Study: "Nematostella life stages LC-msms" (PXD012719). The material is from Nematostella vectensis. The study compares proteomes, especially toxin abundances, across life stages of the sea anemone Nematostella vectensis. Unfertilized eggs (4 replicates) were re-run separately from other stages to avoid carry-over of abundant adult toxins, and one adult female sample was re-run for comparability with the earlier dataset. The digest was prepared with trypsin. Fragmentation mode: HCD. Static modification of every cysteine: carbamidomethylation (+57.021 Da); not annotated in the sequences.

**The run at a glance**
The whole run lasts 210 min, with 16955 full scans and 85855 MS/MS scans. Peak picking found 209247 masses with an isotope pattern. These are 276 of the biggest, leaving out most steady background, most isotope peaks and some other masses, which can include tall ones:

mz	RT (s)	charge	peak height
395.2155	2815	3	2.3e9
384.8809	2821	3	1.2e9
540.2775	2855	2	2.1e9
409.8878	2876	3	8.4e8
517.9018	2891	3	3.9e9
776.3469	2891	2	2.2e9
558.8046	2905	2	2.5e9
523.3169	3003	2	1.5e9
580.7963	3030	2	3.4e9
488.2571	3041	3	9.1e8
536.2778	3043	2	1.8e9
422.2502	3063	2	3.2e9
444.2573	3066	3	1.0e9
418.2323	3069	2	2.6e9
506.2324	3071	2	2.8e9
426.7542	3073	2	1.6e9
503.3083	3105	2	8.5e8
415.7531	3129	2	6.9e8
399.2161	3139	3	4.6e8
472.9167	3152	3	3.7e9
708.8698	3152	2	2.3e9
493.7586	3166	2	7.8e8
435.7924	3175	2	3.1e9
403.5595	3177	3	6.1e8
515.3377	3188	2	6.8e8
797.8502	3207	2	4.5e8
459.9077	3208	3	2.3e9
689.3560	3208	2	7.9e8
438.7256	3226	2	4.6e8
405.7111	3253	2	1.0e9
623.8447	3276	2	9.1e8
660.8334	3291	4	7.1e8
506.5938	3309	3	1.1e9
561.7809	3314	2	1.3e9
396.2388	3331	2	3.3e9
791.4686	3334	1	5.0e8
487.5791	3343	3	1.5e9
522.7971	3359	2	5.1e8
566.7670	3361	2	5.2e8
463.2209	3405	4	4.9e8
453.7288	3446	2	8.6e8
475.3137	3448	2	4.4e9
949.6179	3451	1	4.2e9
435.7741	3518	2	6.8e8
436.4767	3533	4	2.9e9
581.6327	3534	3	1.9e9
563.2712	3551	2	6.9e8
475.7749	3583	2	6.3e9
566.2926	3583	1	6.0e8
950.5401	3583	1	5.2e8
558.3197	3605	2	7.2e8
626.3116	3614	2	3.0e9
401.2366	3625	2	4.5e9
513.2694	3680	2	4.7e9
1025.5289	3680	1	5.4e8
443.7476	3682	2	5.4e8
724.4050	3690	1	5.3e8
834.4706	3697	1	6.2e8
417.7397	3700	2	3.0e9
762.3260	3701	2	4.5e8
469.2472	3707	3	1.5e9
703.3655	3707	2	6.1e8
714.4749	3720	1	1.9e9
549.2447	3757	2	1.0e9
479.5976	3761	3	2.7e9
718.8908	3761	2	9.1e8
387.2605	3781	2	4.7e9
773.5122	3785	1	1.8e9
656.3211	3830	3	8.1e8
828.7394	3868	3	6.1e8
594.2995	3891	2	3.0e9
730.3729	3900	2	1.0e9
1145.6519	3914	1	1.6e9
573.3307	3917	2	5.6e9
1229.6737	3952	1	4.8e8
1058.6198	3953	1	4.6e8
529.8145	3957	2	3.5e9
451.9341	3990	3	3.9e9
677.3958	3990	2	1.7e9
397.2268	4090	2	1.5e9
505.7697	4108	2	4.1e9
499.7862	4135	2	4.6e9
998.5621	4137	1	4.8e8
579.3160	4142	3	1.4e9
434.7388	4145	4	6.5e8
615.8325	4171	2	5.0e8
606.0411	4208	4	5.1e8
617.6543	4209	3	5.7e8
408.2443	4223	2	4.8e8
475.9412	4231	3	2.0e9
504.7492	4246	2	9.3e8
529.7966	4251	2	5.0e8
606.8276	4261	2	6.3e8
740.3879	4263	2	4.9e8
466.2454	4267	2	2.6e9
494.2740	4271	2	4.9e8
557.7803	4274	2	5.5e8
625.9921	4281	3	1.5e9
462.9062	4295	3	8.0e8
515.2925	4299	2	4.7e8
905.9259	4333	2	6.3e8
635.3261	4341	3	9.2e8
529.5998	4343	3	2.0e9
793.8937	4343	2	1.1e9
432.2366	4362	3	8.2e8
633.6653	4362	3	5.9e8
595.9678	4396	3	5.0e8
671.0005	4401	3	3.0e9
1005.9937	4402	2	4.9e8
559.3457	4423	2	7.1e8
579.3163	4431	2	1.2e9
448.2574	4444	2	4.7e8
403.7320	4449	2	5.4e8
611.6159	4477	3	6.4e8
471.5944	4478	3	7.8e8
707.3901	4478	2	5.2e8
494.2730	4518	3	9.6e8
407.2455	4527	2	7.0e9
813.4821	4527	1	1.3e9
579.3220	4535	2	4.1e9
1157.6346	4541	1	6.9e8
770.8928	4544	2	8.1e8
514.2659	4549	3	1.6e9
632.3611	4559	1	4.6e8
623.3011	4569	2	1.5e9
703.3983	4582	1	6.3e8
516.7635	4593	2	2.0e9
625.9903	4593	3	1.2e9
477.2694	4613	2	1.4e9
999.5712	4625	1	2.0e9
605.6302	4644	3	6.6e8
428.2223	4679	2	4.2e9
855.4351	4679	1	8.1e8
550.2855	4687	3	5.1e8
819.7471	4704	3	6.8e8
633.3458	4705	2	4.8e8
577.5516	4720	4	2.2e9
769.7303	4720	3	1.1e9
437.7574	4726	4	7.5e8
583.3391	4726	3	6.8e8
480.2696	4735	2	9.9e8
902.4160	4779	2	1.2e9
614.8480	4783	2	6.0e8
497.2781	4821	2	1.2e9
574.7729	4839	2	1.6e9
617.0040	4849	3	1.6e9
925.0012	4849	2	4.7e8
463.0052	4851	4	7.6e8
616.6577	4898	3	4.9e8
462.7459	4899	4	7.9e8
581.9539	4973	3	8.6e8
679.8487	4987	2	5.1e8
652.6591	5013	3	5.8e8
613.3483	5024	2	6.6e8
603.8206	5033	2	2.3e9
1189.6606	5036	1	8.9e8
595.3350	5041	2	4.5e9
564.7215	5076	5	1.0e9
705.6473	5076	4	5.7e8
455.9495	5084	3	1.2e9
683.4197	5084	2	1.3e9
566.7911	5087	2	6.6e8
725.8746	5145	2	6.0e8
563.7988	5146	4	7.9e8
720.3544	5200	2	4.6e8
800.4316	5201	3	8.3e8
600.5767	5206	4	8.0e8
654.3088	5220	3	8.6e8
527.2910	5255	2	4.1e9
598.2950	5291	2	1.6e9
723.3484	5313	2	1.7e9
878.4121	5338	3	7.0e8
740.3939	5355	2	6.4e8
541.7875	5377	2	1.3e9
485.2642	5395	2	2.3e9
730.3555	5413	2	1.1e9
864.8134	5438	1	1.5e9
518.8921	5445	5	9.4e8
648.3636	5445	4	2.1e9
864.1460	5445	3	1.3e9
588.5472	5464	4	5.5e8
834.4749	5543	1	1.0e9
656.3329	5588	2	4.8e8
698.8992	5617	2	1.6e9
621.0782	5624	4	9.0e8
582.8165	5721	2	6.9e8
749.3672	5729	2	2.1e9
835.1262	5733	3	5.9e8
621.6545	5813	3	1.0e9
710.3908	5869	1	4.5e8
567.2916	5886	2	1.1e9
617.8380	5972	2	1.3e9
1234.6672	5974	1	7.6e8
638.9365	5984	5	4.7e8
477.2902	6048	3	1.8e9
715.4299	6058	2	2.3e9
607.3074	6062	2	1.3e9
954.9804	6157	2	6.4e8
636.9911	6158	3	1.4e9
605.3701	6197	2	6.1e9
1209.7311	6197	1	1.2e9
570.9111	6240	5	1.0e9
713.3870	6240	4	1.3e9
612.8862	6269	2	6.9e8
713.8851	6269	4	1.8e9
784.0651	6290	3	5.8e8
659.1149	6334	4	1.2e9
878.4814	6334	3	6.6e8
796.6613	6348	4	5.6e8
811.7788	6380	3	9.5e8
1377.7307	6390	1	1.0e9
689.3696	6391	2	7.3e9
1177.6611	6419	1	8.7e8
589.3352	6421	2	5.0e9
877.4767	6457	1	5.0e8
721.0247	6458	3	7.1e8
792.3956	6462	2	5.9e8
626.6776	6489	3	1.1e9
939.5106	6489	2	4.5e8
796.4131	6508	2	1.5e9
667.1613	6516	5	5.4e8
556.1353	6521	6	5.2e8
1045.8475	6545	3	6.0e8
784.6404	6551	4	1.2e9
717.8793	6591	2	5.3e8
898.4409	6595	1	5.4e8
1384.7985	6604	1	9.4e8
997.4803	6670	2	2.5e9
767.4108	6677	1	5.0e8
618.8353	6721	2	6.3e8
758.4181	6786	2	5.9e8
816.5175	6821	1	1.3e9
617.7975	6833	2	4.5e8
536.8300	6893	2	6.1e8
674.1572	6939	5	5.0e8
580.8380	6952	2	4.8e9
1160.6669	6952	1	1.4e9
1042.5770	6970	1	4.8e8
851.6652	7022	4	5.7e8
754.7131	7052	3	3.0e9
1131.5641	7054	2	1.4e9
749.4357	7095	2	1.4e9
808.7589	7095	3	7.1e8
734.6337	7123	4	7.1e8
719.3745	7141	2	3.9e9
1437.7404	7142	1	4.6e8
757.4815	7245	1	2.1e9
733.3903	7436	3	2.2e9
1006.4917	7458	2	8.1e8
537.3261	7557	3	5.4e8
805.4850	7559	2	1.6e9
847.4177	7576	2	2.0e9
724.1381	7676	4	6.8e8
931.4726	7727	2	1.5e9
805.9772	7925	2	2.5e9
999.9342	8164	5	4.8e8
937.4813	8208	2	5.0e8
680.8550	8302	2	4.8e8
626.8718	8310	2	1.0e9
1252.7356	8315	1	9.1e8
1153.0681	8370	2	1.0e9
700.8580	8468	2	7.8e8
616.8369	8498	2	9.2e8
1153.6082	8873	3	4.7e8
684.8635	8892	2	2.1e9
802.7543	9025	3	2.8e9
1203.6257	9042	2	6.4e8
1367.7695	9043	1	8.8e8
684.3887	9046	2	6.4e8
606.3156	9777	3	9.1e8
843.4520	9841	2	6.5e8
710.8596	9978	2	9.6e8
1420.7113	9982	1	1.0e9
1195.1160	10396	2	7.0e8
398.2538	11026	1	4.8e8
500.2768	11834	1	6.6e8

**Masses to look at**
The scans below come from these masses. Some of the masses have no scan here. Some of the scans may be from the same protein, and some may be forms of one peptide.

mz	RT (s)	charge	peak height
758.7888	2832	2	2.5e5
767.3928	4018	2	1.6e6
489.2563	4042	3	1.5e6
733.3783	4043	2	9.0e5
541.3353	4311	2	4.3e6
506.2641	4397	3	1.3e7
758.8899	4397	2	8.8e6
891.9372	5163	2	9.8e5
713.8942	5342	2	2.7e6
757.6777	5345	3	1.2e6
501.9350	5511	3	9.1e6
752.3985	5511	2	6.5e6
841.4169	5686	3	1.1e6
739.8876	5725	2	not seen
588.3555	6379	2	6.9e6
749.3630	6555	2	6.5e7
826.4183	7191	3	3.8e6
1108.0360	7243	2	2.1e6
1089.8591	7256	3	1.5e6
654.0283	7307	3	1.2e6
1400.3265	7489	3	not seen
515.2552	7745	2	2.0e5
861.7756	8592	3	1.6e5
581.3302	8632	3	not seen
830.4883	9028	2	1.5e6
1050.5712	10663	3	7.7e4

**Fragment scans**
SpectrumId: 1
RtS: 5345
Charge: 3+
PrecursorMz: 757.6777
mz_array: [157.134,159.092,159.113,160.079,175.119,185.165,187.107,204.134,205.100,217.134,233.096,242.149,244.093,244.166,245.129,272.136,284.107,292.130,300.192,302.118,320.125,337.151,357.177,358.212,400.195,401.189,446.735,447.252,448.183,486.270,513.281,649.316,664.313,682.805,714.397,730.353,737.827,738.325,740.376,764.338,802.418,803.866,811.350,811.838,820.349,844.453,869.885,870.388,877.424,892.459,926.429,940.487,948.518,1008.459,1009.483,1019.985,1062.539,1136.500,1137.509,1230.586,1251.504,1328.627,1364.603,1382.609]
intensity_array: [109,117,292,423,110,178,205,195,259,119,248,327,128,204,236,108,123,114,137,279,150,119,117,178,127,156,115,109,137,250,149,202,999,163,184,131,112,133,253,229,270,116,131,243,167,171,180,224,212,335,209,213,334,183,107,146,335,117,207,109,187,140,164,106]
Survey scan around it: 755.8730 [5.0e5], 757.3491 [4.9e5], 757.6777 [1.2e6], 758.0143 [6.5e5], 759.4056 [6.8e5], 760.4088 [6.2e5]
Call: MTSVLVQENMEMLDSDKDGK at M+1
How sure: moderate, 80%
Source protein: Reticulocalbin-3 (NEMVEDRAFT_v1g138173, A7SYP9), if the peptide is right
Peaks accounted for:
302.118: b3-H2O
205.100: a2
233.096: b2
811.838: y14-NH3(2+)
764.338: y7
870.388: y15(2+) iso1
877.424: y8
926.429: y16(2+)
1137.509: y10
187.107: y2-NH3
649.316: y6
204.134: y2
1251.504: y11-NH3
1008.459: y9
869.885: y15(2+)
820.349: y14(2+)
682.805: y12-H2O(2+)
401.189: b4-H2O
320.125: b3
300.192: int. SVL
811.350: y14-H2O(2+)
357.177: int. VQE
292.130: a3
447.252: y4
1382.609: y12

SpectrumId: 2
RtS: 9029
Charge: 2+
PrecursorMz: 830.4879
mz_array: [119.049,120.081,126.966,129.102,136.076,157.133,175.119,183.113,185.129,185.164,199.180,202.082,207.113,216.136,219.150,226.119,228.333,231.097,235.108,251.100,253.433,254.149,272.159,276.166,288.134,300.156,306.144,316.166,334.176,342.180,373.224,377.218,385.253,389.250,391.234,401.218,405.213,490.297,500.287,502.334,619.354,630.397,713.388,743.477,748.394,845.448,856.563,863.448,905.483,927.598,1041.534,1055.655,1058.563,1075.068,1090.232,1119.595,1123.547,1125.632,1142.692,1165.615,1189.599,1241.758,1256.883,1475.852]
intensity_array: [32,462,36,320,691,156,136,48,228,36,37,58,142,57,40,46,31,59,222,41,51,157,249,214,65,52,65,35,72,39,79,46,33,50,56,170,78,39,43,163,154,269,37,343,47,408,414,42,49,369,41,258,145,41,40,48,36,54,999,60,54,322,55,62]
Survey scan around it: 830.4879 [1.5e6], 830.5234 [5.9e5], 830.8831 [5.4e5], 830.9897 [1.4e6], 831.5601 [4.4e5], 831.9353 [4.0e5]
Call: LASFVSQALIQLLTR
How sure: strong, 90%
Source protein: Importin N-terminal domain-containing protein (NEMVEDRAFT_v1g30364, A7RIM5)
Peaks accounted for:
1142.692: y10
120.081: imm. F
856.563: y7
927.598: y8
743.477: y6
1241.758: y11
630.397: y5
1055.655: y9
272.159: b3
185.129: b2
235.108: int. SF
276.166: y2
401.218: b4-H2O
502.334: y4
254.149: b3-H2O
157.133: a2
207.113: int. SF-CO
175.119: y1
405.213: int. ASFV
334.176: int. SFV
306.144: int. ASF
288.134: int. ASF-H2O
1475.852: y13
389.250: y3
500.287: b5-H2O
316.166: int. SFV-H2O

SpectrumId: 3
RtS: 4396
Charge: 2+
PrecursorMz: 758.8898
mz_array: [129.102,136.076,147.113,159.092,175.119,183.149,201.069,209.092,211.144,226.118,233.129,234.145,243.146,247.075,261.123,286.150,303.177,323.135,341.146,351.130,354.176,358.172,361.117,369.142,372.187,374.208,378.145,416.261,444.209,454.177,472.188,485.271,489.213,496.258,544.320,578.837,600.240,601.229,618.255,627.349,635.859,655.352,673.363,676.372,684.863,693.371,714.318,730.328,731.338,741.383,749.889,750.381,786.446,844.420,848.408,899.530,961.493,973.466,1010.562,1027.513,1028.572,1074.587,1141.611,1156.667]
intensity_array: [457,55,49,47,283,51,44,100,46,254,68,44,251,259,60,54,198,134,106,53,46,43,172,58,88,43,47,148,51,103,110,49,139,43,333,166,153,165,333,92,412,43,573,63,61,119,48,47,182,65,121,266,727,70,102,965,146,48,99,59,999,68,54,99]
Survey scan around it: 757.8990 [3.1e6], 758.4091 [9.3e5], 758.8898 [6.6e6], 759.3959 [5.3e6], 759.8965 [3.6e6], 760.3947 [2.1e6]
Call: [Acetyl]-GM[Oxidation]ENKIIELQQR
How sure: weak, 45%
Close rivals: [Acetyl]-GM[Oxidation]NEKIIELQQR - weak, 40%
The peaks leave doubt about the order of one residue pair.
Source protein: Uncharacterized protein (NEMVEDRAFT_v1g20072, A7S3A8), if the peptide is right
Peaks accounted for (best match):
899.530: y7
786.446: y6
673.363: y5
635.859: y10(2+)
618.255: b5
544.320: y4
175.119: y1
750.381: parent-NH3(2+)
247.075: b2
243.146: int. NK
303.177: y2
731.338: b6
601.229: b5-NH3
600.240: b5-H2O
749.889: parent-H2O(2+)
627.349: y10-NH3(2+)
372.187: int. ENK
844.420: b7
286.150: y2-NH3
485.271: int. ENKI
973.466: b8
714.318: b6-NH3
354.176: int. ENK-H2O
655.352: y5-H2O

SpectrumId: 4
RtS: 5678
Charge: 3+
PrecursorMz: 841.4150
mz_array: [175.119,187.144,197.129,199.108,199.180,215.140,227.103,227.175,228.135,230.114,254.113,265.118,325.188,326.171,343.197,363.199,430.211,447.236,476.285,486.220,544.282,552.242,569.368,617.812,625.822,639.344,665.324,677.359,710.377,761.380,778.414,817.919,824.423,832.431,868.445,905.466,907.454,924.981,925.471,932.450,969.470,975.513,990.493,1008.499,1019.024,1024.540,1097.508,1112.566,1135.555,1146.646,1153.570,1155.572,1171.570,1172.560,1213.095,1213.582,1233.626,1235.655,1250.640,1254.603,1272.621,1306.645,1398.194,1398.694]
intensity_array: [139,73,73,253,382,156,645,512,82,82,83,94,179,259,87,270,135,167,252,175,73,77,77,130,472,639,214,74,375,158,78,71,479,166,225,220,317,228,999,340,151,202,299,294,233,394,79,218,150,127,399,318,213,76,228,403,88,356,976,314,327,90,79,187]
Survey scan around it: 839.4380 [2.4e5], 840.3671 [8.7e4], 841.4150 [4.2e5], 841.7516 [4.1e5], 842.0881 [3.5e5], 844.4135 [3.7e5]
Call: STEPHLLETYTPEVTNAYITSR
How sure: very strong, 99%
Source protein: Importin N-terminal domain-containing protein (NEMVEDRAFT_v1g30364, A7RIM5)
Peaks accounted for:
925.471: y8
1250.640: y11
227.103: int. EP
639.344: y5
227.175: int. LL
824.423: y7
625.822: y11(2+)
1153.570: y10
1024.540: y9
199.180: int. LL-CO
710.377: y6
1272.621: b11
907.454: b8
1254.603: b11-H2O
990.493: b9-H2O
1008.499: b9
363.199: y3
326.171: int. PEV
199.108: int. TP
476.285: y4
665.324: b6
1171.570: b10
215.140: int. IT
1135.555: y10-H2O
175.119: y1
265.118: int. TY
1233.626: y11-NH3
778.414: b7
552.242: b5
197.129: int. IT-H2O
187.144: int. IT-CO

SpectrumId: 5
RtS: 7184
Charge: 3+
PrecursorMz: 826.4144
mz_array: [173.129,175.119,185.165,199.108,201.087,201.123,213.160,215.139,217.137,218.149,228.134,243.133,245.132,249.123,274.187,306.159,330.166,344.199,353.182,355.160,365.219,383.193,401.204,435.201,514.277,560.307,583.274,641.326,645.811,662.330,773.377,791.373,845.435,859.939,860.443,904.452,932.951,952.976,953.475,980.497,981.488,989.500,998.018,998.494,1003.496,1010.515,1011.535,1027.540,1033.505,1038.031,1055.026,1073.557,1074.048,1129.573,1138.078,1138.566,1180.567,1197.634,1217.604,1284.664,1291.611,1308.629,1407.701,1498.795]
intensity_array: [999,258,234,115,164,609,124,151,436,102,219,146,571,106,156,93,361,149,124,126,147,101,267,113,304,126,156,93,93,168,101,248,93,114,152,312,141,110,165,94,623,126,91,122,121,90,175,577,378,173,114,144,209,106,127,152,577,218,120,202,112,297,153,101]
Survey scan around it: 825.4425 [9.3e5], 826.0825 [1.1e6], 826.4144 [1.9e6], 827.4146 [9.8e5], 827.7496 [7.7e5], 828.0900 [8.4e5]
Call: LVGEEGFITGVDMTPEQLDIANK at M+1
How sure: moderate, 80%
Source protein: Arsenite methyltransferase (NEMVEDRAFT_v1g98842, A7RZM6), if the peptide is right
Peaks accounted for:
1027.540: y9
514.277: y9(2+)
185.165: a2
560.307: y5
213.160: b2
1003.496: b10
1217.604: b12
845.435: b8
1010.515: y9-NH3

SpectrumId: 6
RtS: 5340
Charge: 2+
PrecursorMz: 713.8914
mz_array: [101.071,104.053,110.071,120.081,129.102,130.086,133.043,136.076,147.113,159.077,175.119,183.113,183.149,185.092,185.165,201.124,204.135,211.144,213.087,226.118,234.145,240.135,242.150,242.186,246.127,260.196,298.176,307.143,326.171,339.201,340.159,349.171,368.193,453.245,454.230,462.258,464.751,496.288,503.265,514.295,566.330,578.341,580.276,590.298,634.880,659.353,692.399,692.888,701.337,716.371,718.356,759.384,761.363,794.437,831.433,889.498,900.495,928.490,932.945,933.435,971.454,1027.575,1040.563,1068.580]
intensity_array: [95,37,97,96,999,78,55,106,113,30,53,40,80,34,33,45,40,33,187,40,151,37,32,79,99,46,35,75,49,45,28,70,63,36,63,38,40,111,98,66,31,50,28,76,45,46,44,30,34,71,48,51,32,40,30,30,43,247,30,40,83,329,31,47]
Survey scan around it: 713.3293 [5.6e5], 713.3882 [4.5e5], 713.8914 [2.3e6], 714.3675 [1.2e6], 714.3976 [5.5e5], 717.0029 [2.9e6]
Call: no reliable match

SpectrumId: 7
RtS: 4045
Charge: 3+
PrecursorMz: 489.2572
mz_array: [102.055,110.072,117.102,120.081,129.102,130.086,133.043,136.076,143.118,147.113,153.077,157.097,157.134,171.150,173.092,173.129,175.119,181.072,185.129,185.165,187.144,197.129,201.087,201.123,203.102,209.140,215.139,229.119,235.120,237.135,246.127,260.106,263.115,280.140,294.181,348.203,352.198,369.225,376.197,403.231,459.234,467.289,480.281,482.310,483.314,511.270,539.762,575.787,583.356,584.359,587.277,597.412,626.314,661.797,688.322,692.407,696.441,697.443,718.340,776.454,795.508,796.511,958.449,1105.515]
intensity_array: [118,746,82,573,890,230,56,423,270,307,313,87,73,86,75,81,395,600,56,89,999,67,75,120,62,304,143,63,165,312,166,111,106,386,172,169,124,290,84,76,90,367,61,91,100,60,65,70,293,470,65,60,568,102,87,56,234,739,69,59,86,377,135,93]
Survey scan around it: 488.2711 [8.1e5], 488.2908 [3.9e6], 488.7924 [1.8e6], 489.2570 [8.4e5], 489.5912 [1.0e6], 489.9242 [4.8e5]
Call: TLTEEEREALFK
How sure: strong, 90%
Source protein: Ribonuclease (NEMVEDRAFT_v1g210941, A7SEB2)
Peaks accounted for:
187.144: a2
129.102: y1-H2O
120.081: imm. F
626.314: y10(2+)
147.113: y1
130.086: y1-NH3
294.181: y2
215.139: b2
102.055: imm. E
575.787: y9(2+)
197.129: b2-H2O
511.270: y8(2+)

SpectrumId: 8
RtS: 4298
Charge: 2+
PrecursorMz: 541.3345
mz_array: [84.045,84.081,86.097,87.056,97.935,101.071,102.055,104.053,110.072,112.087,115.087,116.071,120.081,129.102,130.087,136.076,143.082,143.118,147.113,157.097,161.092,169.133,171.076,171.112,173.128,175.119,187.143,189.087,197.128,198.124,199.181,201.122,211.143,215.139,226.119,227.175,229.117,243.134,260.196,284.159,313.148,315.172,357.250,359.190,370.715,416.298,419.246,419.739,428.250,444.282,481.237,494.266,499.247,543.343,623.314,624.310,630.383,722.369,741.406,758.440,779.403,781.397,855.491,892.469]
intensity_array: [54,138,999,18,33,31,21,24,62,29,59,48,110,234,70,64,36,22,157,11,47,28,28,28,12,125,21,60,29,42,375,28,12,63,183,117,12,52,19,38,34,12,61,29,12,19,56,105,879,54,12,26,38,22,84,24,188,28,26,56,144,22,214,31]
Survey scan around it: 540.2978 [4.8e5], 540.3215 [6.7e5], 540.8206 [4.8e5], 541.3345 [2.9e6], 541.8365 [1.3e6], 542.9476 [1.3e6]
Call: LLPQSVSPLK
How sure: very strong, 99%
Source protein: All-trans-retinol 13,14-reductase (NEMVEDRAFT_v1g183264, A7RY06)
Peaks accounted for:
86.097: imm. L/I
428.250: y8(2+)
199.181: a2
129.102: y1-H2O
855.491: y8
630.383: y6
226.119: int. PQ
147.113: y1
84.081: imm. K-NH3
227.175: b2
419.739: y8-NH3(2+)
130.087: y1-NH3
357.250: y3
758.440: y7
419.246: y8-H2O(2+)
444.282: y4
84.045: imm. Q-NH3
198.124: int. PQ-CO
499.247: int. PQSVS
284.159: int. VSP
313.148: int. PQS
101.071: imm. Q
260.196: y2
211.143: int. LP
370.715: y7-H2O(2+)

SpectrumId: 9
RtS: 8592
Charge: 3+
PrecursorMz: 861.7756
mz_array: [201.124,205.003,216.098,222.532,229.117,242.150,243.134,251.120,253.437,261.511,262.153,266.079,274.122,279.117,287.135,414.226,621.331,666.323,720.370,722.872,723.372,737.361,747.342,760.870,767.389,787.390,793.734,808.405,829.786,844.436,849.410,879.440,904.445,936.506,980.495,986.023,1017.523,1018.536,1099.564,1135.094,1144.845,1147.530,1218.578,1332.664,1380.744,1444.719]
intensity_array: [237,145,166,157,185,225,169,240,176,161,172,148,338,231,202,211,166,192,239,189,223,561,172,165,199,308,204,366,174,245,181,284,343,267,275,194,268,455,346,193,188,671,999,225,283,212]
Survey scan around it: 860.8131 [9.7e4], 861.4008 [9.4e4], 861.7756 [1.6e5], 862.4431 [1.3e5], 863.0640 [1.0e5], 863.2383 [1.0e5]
Call: VSQAYYALLEILAQDHMNFLSR at M+1
How sure: strong, 90%
Source protein: Importin N-terminal domain-containing protein (NEMVEDRAFT_v1g30364, A7RIM5)
Peaks accounted for:
1218.578: y10
1147.530: y9
904.445: y7
787.390: y13(2+)
879.440: b8-NH3
1017.523: y17(2+)
723.372: y12(2+) iso1
1444.719: y12
287.135: int. SQA
767.389: y6
666.323: y11(2+)
722.872: y12(2+)
262.153: y2

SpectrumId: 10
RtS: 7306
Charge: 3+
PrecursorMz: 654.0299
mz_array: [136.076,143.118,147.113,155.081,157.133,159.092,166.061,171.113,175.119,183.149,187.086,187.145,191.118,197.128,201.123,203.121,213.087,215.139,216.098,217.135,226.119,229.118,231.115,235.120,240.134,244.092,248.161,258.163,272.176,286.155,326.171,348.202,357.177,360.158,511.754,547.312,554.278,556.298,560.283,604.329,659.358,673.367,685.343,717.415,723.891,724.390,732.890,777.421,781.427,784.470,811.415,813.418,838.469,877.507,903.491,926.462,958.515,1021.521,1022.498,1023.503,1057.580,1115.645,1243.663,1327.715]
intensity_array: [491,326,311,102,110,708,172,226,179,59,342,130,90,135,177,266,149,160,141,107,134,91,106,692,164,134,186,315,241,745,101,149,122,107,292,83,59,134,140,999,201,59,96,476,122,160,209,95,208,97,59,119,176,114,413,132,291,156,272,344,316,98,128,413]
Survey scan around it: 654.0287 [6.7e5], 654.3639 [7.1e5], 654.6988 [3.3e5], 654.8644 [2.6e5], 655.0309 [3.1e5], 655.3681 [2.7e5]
Call: VWIPHPDLVWIGGELTK
How sure: very strong, 99%
Source protein: Uncharacterized protein (NEMVEDRAFT_v1g20072, A7S3A8)
Peaks accounted for:
604.329: y6
286.155: b2
159.092: imm. W
235.120: int. PH
717.415: y7
903.491: y8
1327.715: y12
143.118: int. IG-CO
1057.580: b9
258.163: a2
147.113: y1
958.515: b8
171.113: int. IG
732.890: y13(2+)
781.427: y14(2+)
248.161: y2
201.123: int. DL-CO
724.390: y13-NH3(2+)
215.139: int. LT
348.202: int. IPH
213.087: int. PD
560.283: int. PHPDL
197.128: int. LT-H2O
244.092: int. GGE
187.145: int. LT-CO
1243.663: b10
357.177: int. IGGE
723.891: y13-H2O(2+)
326.171: int. PDL
1115.645: y10
229.118: int. DL
547.312: y5

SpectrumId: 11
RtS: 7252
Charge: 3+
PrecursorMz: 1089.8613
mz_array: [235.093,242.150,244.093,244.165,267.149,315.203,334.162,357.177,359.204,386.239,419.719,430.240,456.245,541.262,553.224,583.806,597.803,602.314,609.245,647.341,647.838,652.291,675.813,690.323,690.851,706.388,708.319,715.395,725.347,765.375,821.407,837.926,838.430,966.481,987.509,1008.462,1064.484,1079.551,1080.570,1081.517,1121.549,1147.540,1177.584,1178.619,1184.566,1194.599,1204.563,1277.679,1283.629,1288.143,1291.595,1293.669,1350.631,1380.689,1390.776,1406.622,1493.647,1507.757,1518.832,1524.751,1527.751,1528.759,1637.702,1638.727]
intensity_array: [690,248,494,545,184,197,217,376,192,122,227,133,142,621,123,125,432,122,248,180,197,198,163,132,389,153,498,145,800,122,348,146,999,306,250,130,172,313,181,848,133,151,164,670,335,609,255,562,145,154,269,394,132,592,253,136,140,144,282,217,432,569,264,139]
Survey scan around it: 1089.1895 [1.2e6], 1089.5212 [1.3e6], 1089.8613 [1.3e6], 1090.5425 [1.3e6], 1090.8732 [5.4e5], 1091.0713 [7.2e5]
Call: FFPNLEDKVEYFDVGSPVSNNYYIASPR
How sure: strong, 90%
Source protein: All-trans-retinol 13,14-reductase (NEMVEDRAFT_v1g183264, A7RY06)
Peaks accounted for:
1380.689: y12
690.851: y12(2+)
357.177: int. NLE
1184.566: y10
966.481: y8-NH3
1524.751: y14
359.204: y3
267.149: a2
706.388: y6
1283.629: y11
430.240: y4
765.375: b12(2+)
Probably mixed in: VVDLWSEHLVVLQLGSSDSGCGSQLTDAAPK (3+), giving y2 244.165, y3 315.203, y4 386.239, y6 602.314, y7 715.395, y10 987.509, b9 1079.551, y11 1147.540, b10 1178.619, y12 1204.563, y13 1291.595, b12 1390.776, y14 1406.622, y15 1493.647, b13 1518.832, y17 1637.702

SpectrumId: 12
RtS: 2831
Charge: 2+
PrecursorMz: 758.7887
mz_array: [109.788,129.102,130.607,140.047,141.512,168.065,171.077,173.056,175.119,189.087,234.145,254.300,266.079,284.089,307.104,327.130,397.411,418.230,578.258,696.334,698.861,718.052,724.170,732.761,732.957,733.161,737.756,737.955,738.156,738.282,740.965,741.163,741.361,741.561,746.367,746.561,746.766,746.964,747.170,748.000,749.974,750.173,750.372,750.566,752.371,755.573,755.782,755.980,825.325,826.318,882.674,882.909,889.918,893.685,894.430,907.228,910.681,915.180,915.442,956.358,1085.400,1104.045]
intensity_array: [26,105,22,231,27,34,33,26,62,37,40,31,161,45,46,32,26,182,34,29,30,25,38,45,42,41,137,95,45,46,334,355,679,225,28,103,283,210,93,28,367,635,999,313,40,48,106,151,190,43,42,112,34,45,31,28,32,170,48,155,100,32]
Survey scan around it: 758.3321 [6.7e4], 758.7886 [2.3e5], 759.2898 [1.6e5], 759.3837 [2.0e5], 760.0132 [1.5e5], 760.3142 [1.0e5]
Call: TDGGTEMSCCPSSK
How sure: strong, 90%
Source protein: Arsenite methyltransferase (NEMVEDRAFT_v1g98842, A7RZM6)
Peaks accounted for:
825.325: y7
418.230: y4
956.358: y8
129.102: y1-H2O
1085.400: y9
738.282: y6
234.145: y2
189.087: a2
578.258: y5

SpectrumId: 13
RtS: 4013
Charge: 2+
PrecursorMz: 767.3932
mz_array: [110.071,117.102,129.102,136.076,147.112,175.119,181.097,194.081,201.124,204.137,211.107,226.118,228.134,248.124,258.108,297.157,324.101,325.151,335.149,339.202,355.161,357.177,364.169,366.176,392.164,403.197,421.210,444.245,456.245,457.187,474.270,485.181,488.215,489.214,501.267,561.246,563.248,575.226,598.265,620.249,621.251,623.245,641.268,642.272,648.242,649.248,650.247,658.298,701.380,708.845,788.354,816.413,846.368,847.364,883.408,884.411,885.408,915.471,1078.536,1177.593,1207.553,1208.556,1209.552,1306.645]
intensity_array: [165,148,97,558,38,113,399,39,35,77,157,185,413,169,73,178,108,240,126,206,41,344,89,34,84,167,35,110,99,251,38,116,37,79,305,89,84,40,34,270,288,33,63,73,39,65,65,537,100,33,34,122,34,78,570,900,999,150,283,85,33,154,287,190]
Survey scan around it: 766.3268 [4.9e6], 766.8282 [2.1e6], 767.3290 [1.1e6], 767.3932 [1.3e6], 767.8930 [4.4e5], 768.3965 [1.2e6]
Call: VQEVYVDTVGPAEK
How sure: very strong, 99%
Source protein: Ribonuclease (NEMVEDRAFT_v1g210941, A7SEB2)
Peaks accounted for:
136.076: imm. Y
228.134: b2
357.177: b3
501.267: y5
1078.536: y10
1306.645: y12
226.118: int. GPA
211.107: b2-NH3
915.471: y9
816.413: y8
444.245: y4
701.380: y7
456.245: b4
129.102: y1-H2O
1177.593: y11
355.161: int. GPAE
147.112: y1
708.845: y13-H2O(2+)

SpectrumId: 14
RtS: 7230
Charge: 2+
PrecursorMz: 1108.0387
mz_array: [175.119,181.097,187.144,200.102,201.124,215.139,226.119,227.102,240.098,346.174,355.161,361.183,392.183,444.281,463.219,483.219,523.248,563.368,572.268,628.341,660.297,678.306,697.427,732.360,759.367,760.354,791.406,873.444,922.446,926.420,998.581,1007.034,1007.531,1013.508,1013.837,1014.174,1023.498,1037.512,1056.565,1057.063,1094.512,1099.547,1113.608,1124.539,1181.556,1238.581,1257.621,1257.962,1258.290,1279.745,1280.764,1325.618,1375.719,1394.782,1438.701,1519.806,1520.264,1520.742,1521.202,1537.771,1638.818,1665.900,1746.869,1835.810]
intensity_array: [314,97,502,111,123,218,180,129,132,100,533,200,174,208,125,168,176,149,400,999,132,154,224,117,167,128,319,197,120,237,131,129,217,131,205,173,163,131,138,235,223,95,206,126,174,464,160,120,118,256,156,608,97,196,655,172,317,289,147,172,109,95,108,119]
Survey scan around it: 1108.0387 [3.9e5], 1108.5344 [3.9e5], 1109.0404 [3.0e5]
Call: DLYANTVLSGSSTMFPGIADR
How sure: moderate, 75%
Peaks accounted for:
628.341: y6
1438.701: y14
1325.618: y13
1238.581: y12
175.119: y1
1520.742: y15-NH3
361.183: y3
873.444: b8-NH3
392.183: b3
1181.556: y11
1537.771: y15
759.367: b7-H2O
678.306: b6
660.297: b6-H2O
760.354: b7-NH3
463.219: b4
201.124: a2
1638.818: y16

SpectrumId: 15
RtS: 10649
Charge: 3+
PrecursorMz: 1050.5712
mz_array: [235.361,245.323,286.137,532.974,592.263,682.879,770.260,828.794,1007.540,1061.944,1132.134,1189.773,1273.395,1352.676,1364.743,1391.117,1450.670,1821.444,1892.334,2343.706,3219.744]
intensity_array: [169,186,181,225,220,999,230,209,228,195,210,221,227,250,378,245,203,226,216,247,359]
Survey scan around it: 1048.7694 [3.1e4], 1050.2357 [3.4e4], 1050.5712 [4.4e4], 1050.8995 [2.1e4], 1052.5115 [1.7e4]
Call: unassigned

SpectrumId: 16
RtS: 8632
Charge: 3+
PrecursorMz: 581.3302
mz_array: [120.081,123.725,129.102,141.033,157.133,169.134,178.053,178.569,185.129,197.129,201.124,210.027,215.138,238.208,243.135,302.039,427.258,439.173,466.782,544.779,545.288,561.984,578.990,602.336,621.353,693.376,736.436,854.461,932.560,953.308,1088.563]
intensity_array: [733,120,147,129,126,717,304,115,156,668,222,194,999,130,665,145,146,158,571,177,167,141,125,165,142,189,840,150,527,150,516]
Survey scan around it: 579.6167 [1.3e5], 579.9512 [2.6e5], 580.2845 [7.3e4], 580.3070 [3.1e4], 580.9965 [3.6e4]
Call: LELAILSFFEQFRK at M+1
How sure: strong, 85%
Source protein: Importin N-terminal domain-containing protein (NEMVEDRAFT_v1g30364, A7RIM5)
Peaks accounted for:
215.138: a2
120.081: imm. F
243.135: b2
1088.563: y8
693.376: y11(2+)
544.779: y8(2+)
854.461: y6
129.102: y1-H2O
427.258: b4

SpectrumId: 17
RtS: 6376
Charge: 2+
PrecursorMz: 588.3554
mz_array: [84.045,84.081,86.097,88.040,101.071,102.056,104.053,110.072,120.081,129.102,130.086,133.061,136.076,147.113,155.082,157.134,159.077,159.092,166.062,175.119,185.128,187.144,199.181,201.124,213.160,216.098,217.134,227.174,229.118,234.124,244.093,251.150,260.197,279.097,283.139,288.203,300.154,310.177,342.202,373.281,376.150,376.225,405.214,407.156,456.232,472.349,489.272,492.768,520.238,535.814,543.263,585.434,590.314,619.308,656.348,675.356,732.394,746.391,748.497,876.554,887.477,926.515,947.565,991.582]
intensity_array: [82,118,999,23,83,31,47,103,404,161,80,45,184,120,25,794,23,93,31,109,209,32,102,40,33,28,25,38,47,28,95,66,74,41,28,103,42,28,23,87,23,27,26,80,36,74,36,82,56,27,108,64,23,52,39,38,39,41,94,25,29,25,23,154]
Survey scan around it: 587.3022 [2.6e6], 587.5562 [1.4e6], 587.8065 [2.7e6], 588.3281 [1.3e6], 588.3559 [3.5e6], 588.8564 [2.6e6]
Call: AIDQYIVLLK
How sure: very strong, 99%
Source protein: All-trans-retinol 13,14-reductase (NEMVEDRAFT_v1g183264, A7RY06)
Peaks accounted for:
86.097: imm. L/I
157.134: a2
185.128: b2
136.076: imm. Y
129.102: y1-H2O
991.582: y8
147.113: y1
84.081: imm. K-NH3
199.181: int. LL-CO
244.093: int. DQ
748.497: y6
373.281: y3
101.071: imm. Q
84.045: imm. Q-NH3
130.086: y1-NH3
407.156: int. DQY
260.197: y2
472.349: y4
585.434: y5
520.238: int. IDQY
229.118: int. ID
300.154: b3
201.124: int. ID-CO
227.174: int. LL
213.160: int. IV
216.098: int. DQ-CO
376.225: int. YIV
405.214: int. QYI
876.554: y7
88.040: imm. D

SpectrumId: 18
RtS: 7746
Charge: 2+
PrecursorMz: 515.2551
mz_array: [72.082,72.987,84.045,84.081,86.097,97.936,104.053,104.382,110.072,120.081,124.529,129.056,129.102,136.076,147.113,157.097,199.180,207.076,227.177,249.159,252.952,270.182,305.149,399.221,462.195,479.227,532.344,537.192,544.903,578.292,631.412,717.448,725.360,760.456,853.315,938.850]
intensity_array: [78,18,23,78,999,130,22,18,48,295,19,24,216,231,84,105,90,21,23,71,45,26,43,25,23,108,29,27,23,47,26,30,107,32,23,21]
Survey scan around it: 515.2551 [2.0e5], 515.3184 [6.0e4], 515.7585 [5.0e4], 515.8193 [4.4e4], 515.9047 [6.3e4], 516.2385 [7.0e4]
Call: no peptide assigned

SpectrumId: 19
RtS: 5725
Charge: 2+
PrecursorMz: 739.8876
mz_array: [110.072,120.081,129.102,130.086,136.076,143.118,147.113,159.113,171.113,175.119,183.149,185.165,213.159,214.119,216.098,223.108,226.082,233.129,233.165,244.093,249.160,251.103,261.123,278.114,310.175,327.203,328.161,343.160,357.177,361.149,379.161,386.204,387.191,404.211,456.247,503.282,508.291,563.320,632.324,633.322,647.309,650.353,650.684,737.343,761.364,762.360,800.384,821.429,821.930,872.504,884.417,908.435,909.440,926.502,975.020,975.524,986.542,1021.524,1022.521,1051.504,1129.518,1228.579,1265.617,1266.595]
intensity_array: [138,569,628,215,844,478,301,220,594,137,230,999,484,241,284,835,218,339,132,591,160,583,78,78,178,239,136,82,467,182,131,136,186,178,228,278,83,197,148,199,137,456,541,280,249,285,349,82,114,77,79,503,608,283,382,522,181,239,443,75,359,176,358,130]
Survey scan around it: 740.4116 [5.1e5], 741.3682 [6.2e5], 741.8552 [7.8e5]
Call: LVNELFEEVQEK at M+2
How sure: very strong, 99%
Source protein: DUF4062 domain-containing protein (NEMVEDRAFT_v1g133949, A7SVC1)
Peaks accounted for:
185.165: a2
129.102: y1-H2O
909.440: y7 iso1
120.081: imm. F
908.435: y7
213.159: b2
357.177: int. NEL
1022.521: y8 iso1
147.113: y1
503.282: y4
761.364: y6
1021.524: y8
327.203: b3
456.247: b4
130.086: y1-NH3
633.322: y5 iso1
387.191: y3-NH3
404.211: y3
310.175: b3-NH3
632.324: y5
386.204: y3-H2O
343.160: int. VNE

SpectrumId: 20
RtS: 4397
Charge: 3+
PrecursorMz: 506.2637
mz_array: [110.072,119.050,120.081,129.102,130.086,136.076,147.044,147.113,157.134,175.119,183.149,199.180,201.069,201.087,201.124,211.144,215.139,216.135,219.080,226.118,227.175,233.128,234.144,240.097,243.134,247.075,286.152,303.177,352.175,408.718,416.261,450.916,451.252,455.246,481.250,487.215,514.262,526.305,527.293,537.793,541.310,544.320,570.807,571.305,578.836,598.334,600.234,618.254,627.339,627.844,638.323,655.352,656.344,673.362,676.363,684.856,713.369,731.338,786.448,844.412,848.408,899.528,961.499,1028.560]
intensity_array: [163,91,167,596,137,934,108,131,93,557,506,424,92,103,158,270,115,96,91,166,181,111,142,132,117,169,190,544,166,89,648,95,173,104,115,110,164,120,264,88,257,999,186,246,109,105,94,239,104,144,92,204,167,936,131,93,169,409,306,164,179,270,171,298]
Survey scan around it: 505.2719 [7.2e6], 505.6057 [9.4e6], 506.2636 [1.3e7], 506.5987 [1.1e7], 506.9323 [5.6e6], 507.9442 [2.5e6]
Call: [Acetyl]-GM[Oxidation]ENKIIELQQR
How sure: moderate, 65%
Close rivals: [Acetyl]-GM[Oxidation]ENKIIEQLQR - very weak, 20%
The peaks leave doubt about the order of one residue pair.
Source protein: Uncharacterized protein (NEMVEDRAFT_v1g20072, A7S3A8), if the peptide is right
Peaks accounted for (best match):
544.320: y4
673.362: y5
175.119: y1
303.177: y2
731.338: b6
786.448: y6
899.528: y7
527.293: y4-NH3
618.254: b5
655.352: y5-H2O
286.152: y2-NH3
247.075: b2
627.844: y10-NH3(2+) iso1
526.305: y4-H2O
627.339: y10-NH3(2+)
219.080: a2

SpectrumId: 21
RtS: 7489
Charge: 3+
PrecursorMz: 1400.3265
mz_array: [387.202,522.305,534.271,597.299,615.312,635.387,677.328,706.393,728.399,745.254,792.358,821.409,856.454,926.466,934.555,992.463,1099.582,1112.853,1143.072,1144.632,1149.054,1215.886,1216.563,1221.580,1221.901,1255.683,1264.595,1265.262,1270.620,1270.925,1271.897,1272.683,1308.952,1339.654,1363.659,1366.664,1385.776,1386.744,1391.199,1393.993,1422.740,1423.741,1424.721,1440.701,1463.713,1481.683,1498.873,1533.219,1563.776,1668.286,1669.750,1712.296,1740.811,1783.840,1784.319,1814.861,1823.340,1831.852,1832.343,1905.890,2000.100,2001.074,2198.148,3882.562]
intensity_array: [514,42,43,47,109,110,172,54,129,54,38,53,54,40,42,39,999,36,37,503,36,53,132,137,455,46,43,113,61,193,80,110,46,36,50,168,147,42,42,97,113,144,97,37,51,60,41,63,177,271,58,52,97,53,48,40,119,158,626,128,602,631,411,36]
Call: SWIFPSGSPSSGEAEHLMTEVDKN[Deamidated]KDNFLTVDEIMER at M+2
How sure: strong, 90%
Source protein: Reticulocalbin-3 (NEMVEDRAFT_v1g138173, A7SYP9)
Peaks accounted for:
1832.343: y33(2+)
387.202: b3
1668.286: y29(2+)
1270.925: y34(3+)
677.328: y5
1366.664: y11
1905.890: y34(2+)
1823.340: y33-H2O(2+)
1393.993: parent-NH3(3+)
1481.683: y12
1783.840: y32(2+)
534.271: b4
992.463: y8
792.358: y6
1149.054: y19(2+)
1339.654: y22(2+)

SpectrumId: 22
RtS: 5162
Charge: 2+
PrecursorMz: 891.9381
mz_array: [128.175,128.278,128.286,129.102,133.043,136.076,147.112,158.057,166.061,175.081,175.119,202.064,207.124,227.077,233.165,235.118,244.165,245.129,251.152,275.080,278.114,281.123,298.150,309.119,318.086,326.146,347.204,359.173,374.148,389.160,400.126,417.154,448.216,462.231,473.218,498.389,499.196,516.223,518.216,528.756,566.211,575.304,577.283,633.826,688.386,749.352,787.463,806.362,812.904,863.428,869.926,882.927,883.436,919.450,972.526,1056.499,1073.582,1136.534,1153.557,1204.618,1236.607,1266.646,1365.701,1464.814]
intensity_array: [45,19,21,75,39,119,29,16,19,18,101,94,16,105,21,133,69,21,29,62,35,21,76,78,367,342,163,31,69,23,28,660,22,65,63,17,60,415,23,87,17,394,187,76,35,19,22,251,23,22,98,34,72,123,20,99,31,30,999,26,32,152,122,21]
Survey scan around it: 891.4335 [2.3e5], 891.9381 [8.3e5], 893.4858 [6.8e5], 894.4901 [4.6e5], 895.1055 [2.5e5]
Call: VAYNMMTGQVIPETTK
How sure: strong, 90%
Source protein: DOMON domain-containing protein (NEMVEDRAFT_v1g233332, A7SL35)
Peaks accounted for:
575.304: y5
136.076: imm. Y
129.102: y1-H2O
883.436: parent-NH3(2+)
688.386: y6
882.927: parent-H2O(2+)
1073.582: y10
147.112: y1
1204.618: y11
787.463: y7
448.216: b4
972.526: y9

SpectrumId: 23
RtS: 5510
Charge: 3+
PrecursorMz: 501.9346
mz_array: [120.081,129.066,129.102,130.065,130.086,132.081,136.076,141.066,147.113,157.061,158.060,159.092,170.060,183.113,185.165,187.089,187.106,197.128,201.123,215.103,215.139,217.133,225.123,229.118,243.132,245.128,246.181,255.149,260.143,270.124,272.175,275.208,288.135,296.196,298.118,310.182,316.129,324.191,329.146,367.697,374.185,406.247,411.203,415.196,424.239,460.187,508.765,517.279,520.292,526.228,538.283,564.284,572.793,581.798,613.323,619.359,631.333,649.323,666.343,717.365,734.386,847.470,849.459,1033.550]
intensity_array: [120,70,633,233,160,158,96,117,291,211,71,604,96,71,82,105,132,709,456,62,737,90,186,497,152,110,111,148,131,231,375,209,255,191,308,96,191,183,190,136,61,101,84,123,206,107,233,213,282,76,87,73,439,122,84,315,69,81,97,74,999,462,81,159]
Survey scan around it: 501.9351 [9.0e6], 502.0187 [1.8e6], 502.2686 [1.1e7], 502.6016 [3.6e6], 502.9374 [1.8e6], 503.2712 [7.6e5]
Call: ELVEWIDVNMKK
How sure: very strong, 99%
Source protein: Reticulocalbin-3 (NEMVEDRAFT_v1g138173, A7SYP9)
Peaks accounted for:
734.386: y6
215.139: a2
129.102: y1-H2O
159.092: imm. W
229.118: int. VE
847.470: y7
201.123: int. VE-CO
572.793: y9-H2O(2+)
619.359: y5
298.118: int. EW-H2O
147.113: y1
520.292: y4
288.135: int. EW-CO
508.765: y8-NH3(2+)
517.279: y8(2+)
275.208: y2
424.239: y7(2+)
316.129: int. EW
329.146: int. DVN
225.123: b2-H2O
324.191: b3-H2O
130.086: y1-NH3
1033.550: y8
243.132: b2
367.697: y6(2+)
187.106: int. DV-CO
260.143: int. MK
415.196: int. VEW
581.798: y9(2+)
460.187: int. DVNM
406.247: y3
310.182: y5(2+)
717.365: y6-NH3
631.333: y10(2+)
215.103: int. DV
374.185: int. NMK

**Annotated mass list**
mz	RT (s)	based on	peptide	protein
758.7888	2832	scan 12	TDGGTEMSCCPSSK	Arsenite methyltransferase (A7RZM6)
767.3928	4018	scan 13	VQEVYVDTVGPAEK	Ribonuclease (A7SEB2)
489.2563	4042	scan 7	TLTEEEREALFK	Ribonuclease (A7SEB2)
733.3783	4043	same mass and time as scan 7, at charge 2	TLTEEEREALFK	Ribonuclease (A7SEB2)
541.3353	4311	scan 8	LLPQSVSPLK	All-trans-retinol 13,14-reductase (A7RY06)
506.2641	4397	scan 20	[Acetyl]-GM[Oxidation]ENKIIELQQR (uncertain)	Uncharacterized protein (A7S3A8), if the peptide is right
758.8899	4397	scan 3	[Acetyl]-GM[Oxidation]ENKIIELQQR (only a guess)	Uncharacterized protein (A7S3A8), if the peptide is right
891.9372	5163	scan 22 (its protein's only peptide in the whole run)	VAYNMMTGQVIPETTK	DOMON domain-containing protein (A7SL35) (rests on one peptide)
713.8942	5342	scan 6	not assigned	-
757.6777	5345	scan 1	MTSVLVQENMEMLDSDKDGK at M+1 (uncertain)	Reticulocalbin-3 (A7SYP9), if the peptide is right
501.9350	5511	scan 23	ELVEWIDVNMKK	Reticulocalbin-3 (A7SYP9)
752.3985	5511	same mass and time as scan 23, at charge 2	ELVEWIDVNMKK	Reticulocalbin-3 (A7SYP9)
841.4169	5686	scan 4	STEPHLLETYTPEVTNAYITSR	Importin N-terminal domain-containing protein (A7RIM5)
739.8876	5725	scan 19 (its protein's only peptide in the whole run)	LVNELFEEVQEK at M+2	DUF4062 domain-containing protein (A7SVC1) (rests on one peptide)
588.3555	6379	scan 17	AIDQYIVLLK	All-trans-retinol 13,14-reductase (A7RY06)
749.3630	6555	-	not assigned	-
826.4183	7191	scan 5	LVGEEGFITGVDMTPEQLDIANK at M+1 (uncertain)	Arsenite methyltransferase (A7RZM6), if the peptide is right
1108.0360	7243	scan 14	DLYANTVLSGSSTMFPGIADR (uncertain)	-
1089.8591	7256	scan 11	FFPNLEDKVEYFDVGSPVSNNYYIASPR	All-trans-retinol 13,14-reductase (A7RY06)
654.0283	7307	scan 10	VWIPHPDLVWIGGELTK	Uncharacterized protein (A7S3A8)
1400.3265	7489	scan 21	SWIFPSGSPSSGEAEHLMTEVDKN[Deamidated]KDNFLTVDEIMER at M+2	Reticulocalbin-3 (A7SYP9)
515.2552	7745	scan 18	not assigned	-
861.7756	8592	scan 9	VSQAYYALLEILAQDHMNFLSR at M+1	Importin N-terminal domain-containing protein (A7RIM5)
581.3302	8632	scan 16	LELAILSFFEQFRK at M+1	Importin N-terminal domain-containing protein (A7RIM5)
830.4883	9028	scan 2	LASFVSQALIQLLTR	Importin N-terminal domain-containing protein (A7RIM5)
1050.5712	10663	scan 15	not assigned	-

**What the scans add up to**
- Scans 2, 4, 9 and 16: 4 peptides of Importin N-terminal domain-containing protein (NEMVEDRAFT_v1g30364, A7RIM5). These scans cover residues 92-106, 389-410, 539-552 and 881-902 of its 1068 residues.
- Scans 7 and 13: 2 peptides of Ribonuclease (NEMVEDRAFT_v1g210941, A7SEB2). These scans cover residues 70-81 and 137-150 of its 569 residues.
- Scans 8, 11 and 17: 3 peptides of All-trans-retinol 13,14-reductase (NEMVEDRAFT_v1g183264, A7RY06). These scans cover residues 208-217, 382-391 and 524-551 of its 626 residues.
- Scans 21 and 23: 2 peptides of Reticulocalbin-3 (NEMVEDRAFT_v1g138173, A7SYP9). These scans cover residues 47-58 and 213-249 of its 269 residues. Scan 1 may belong here too.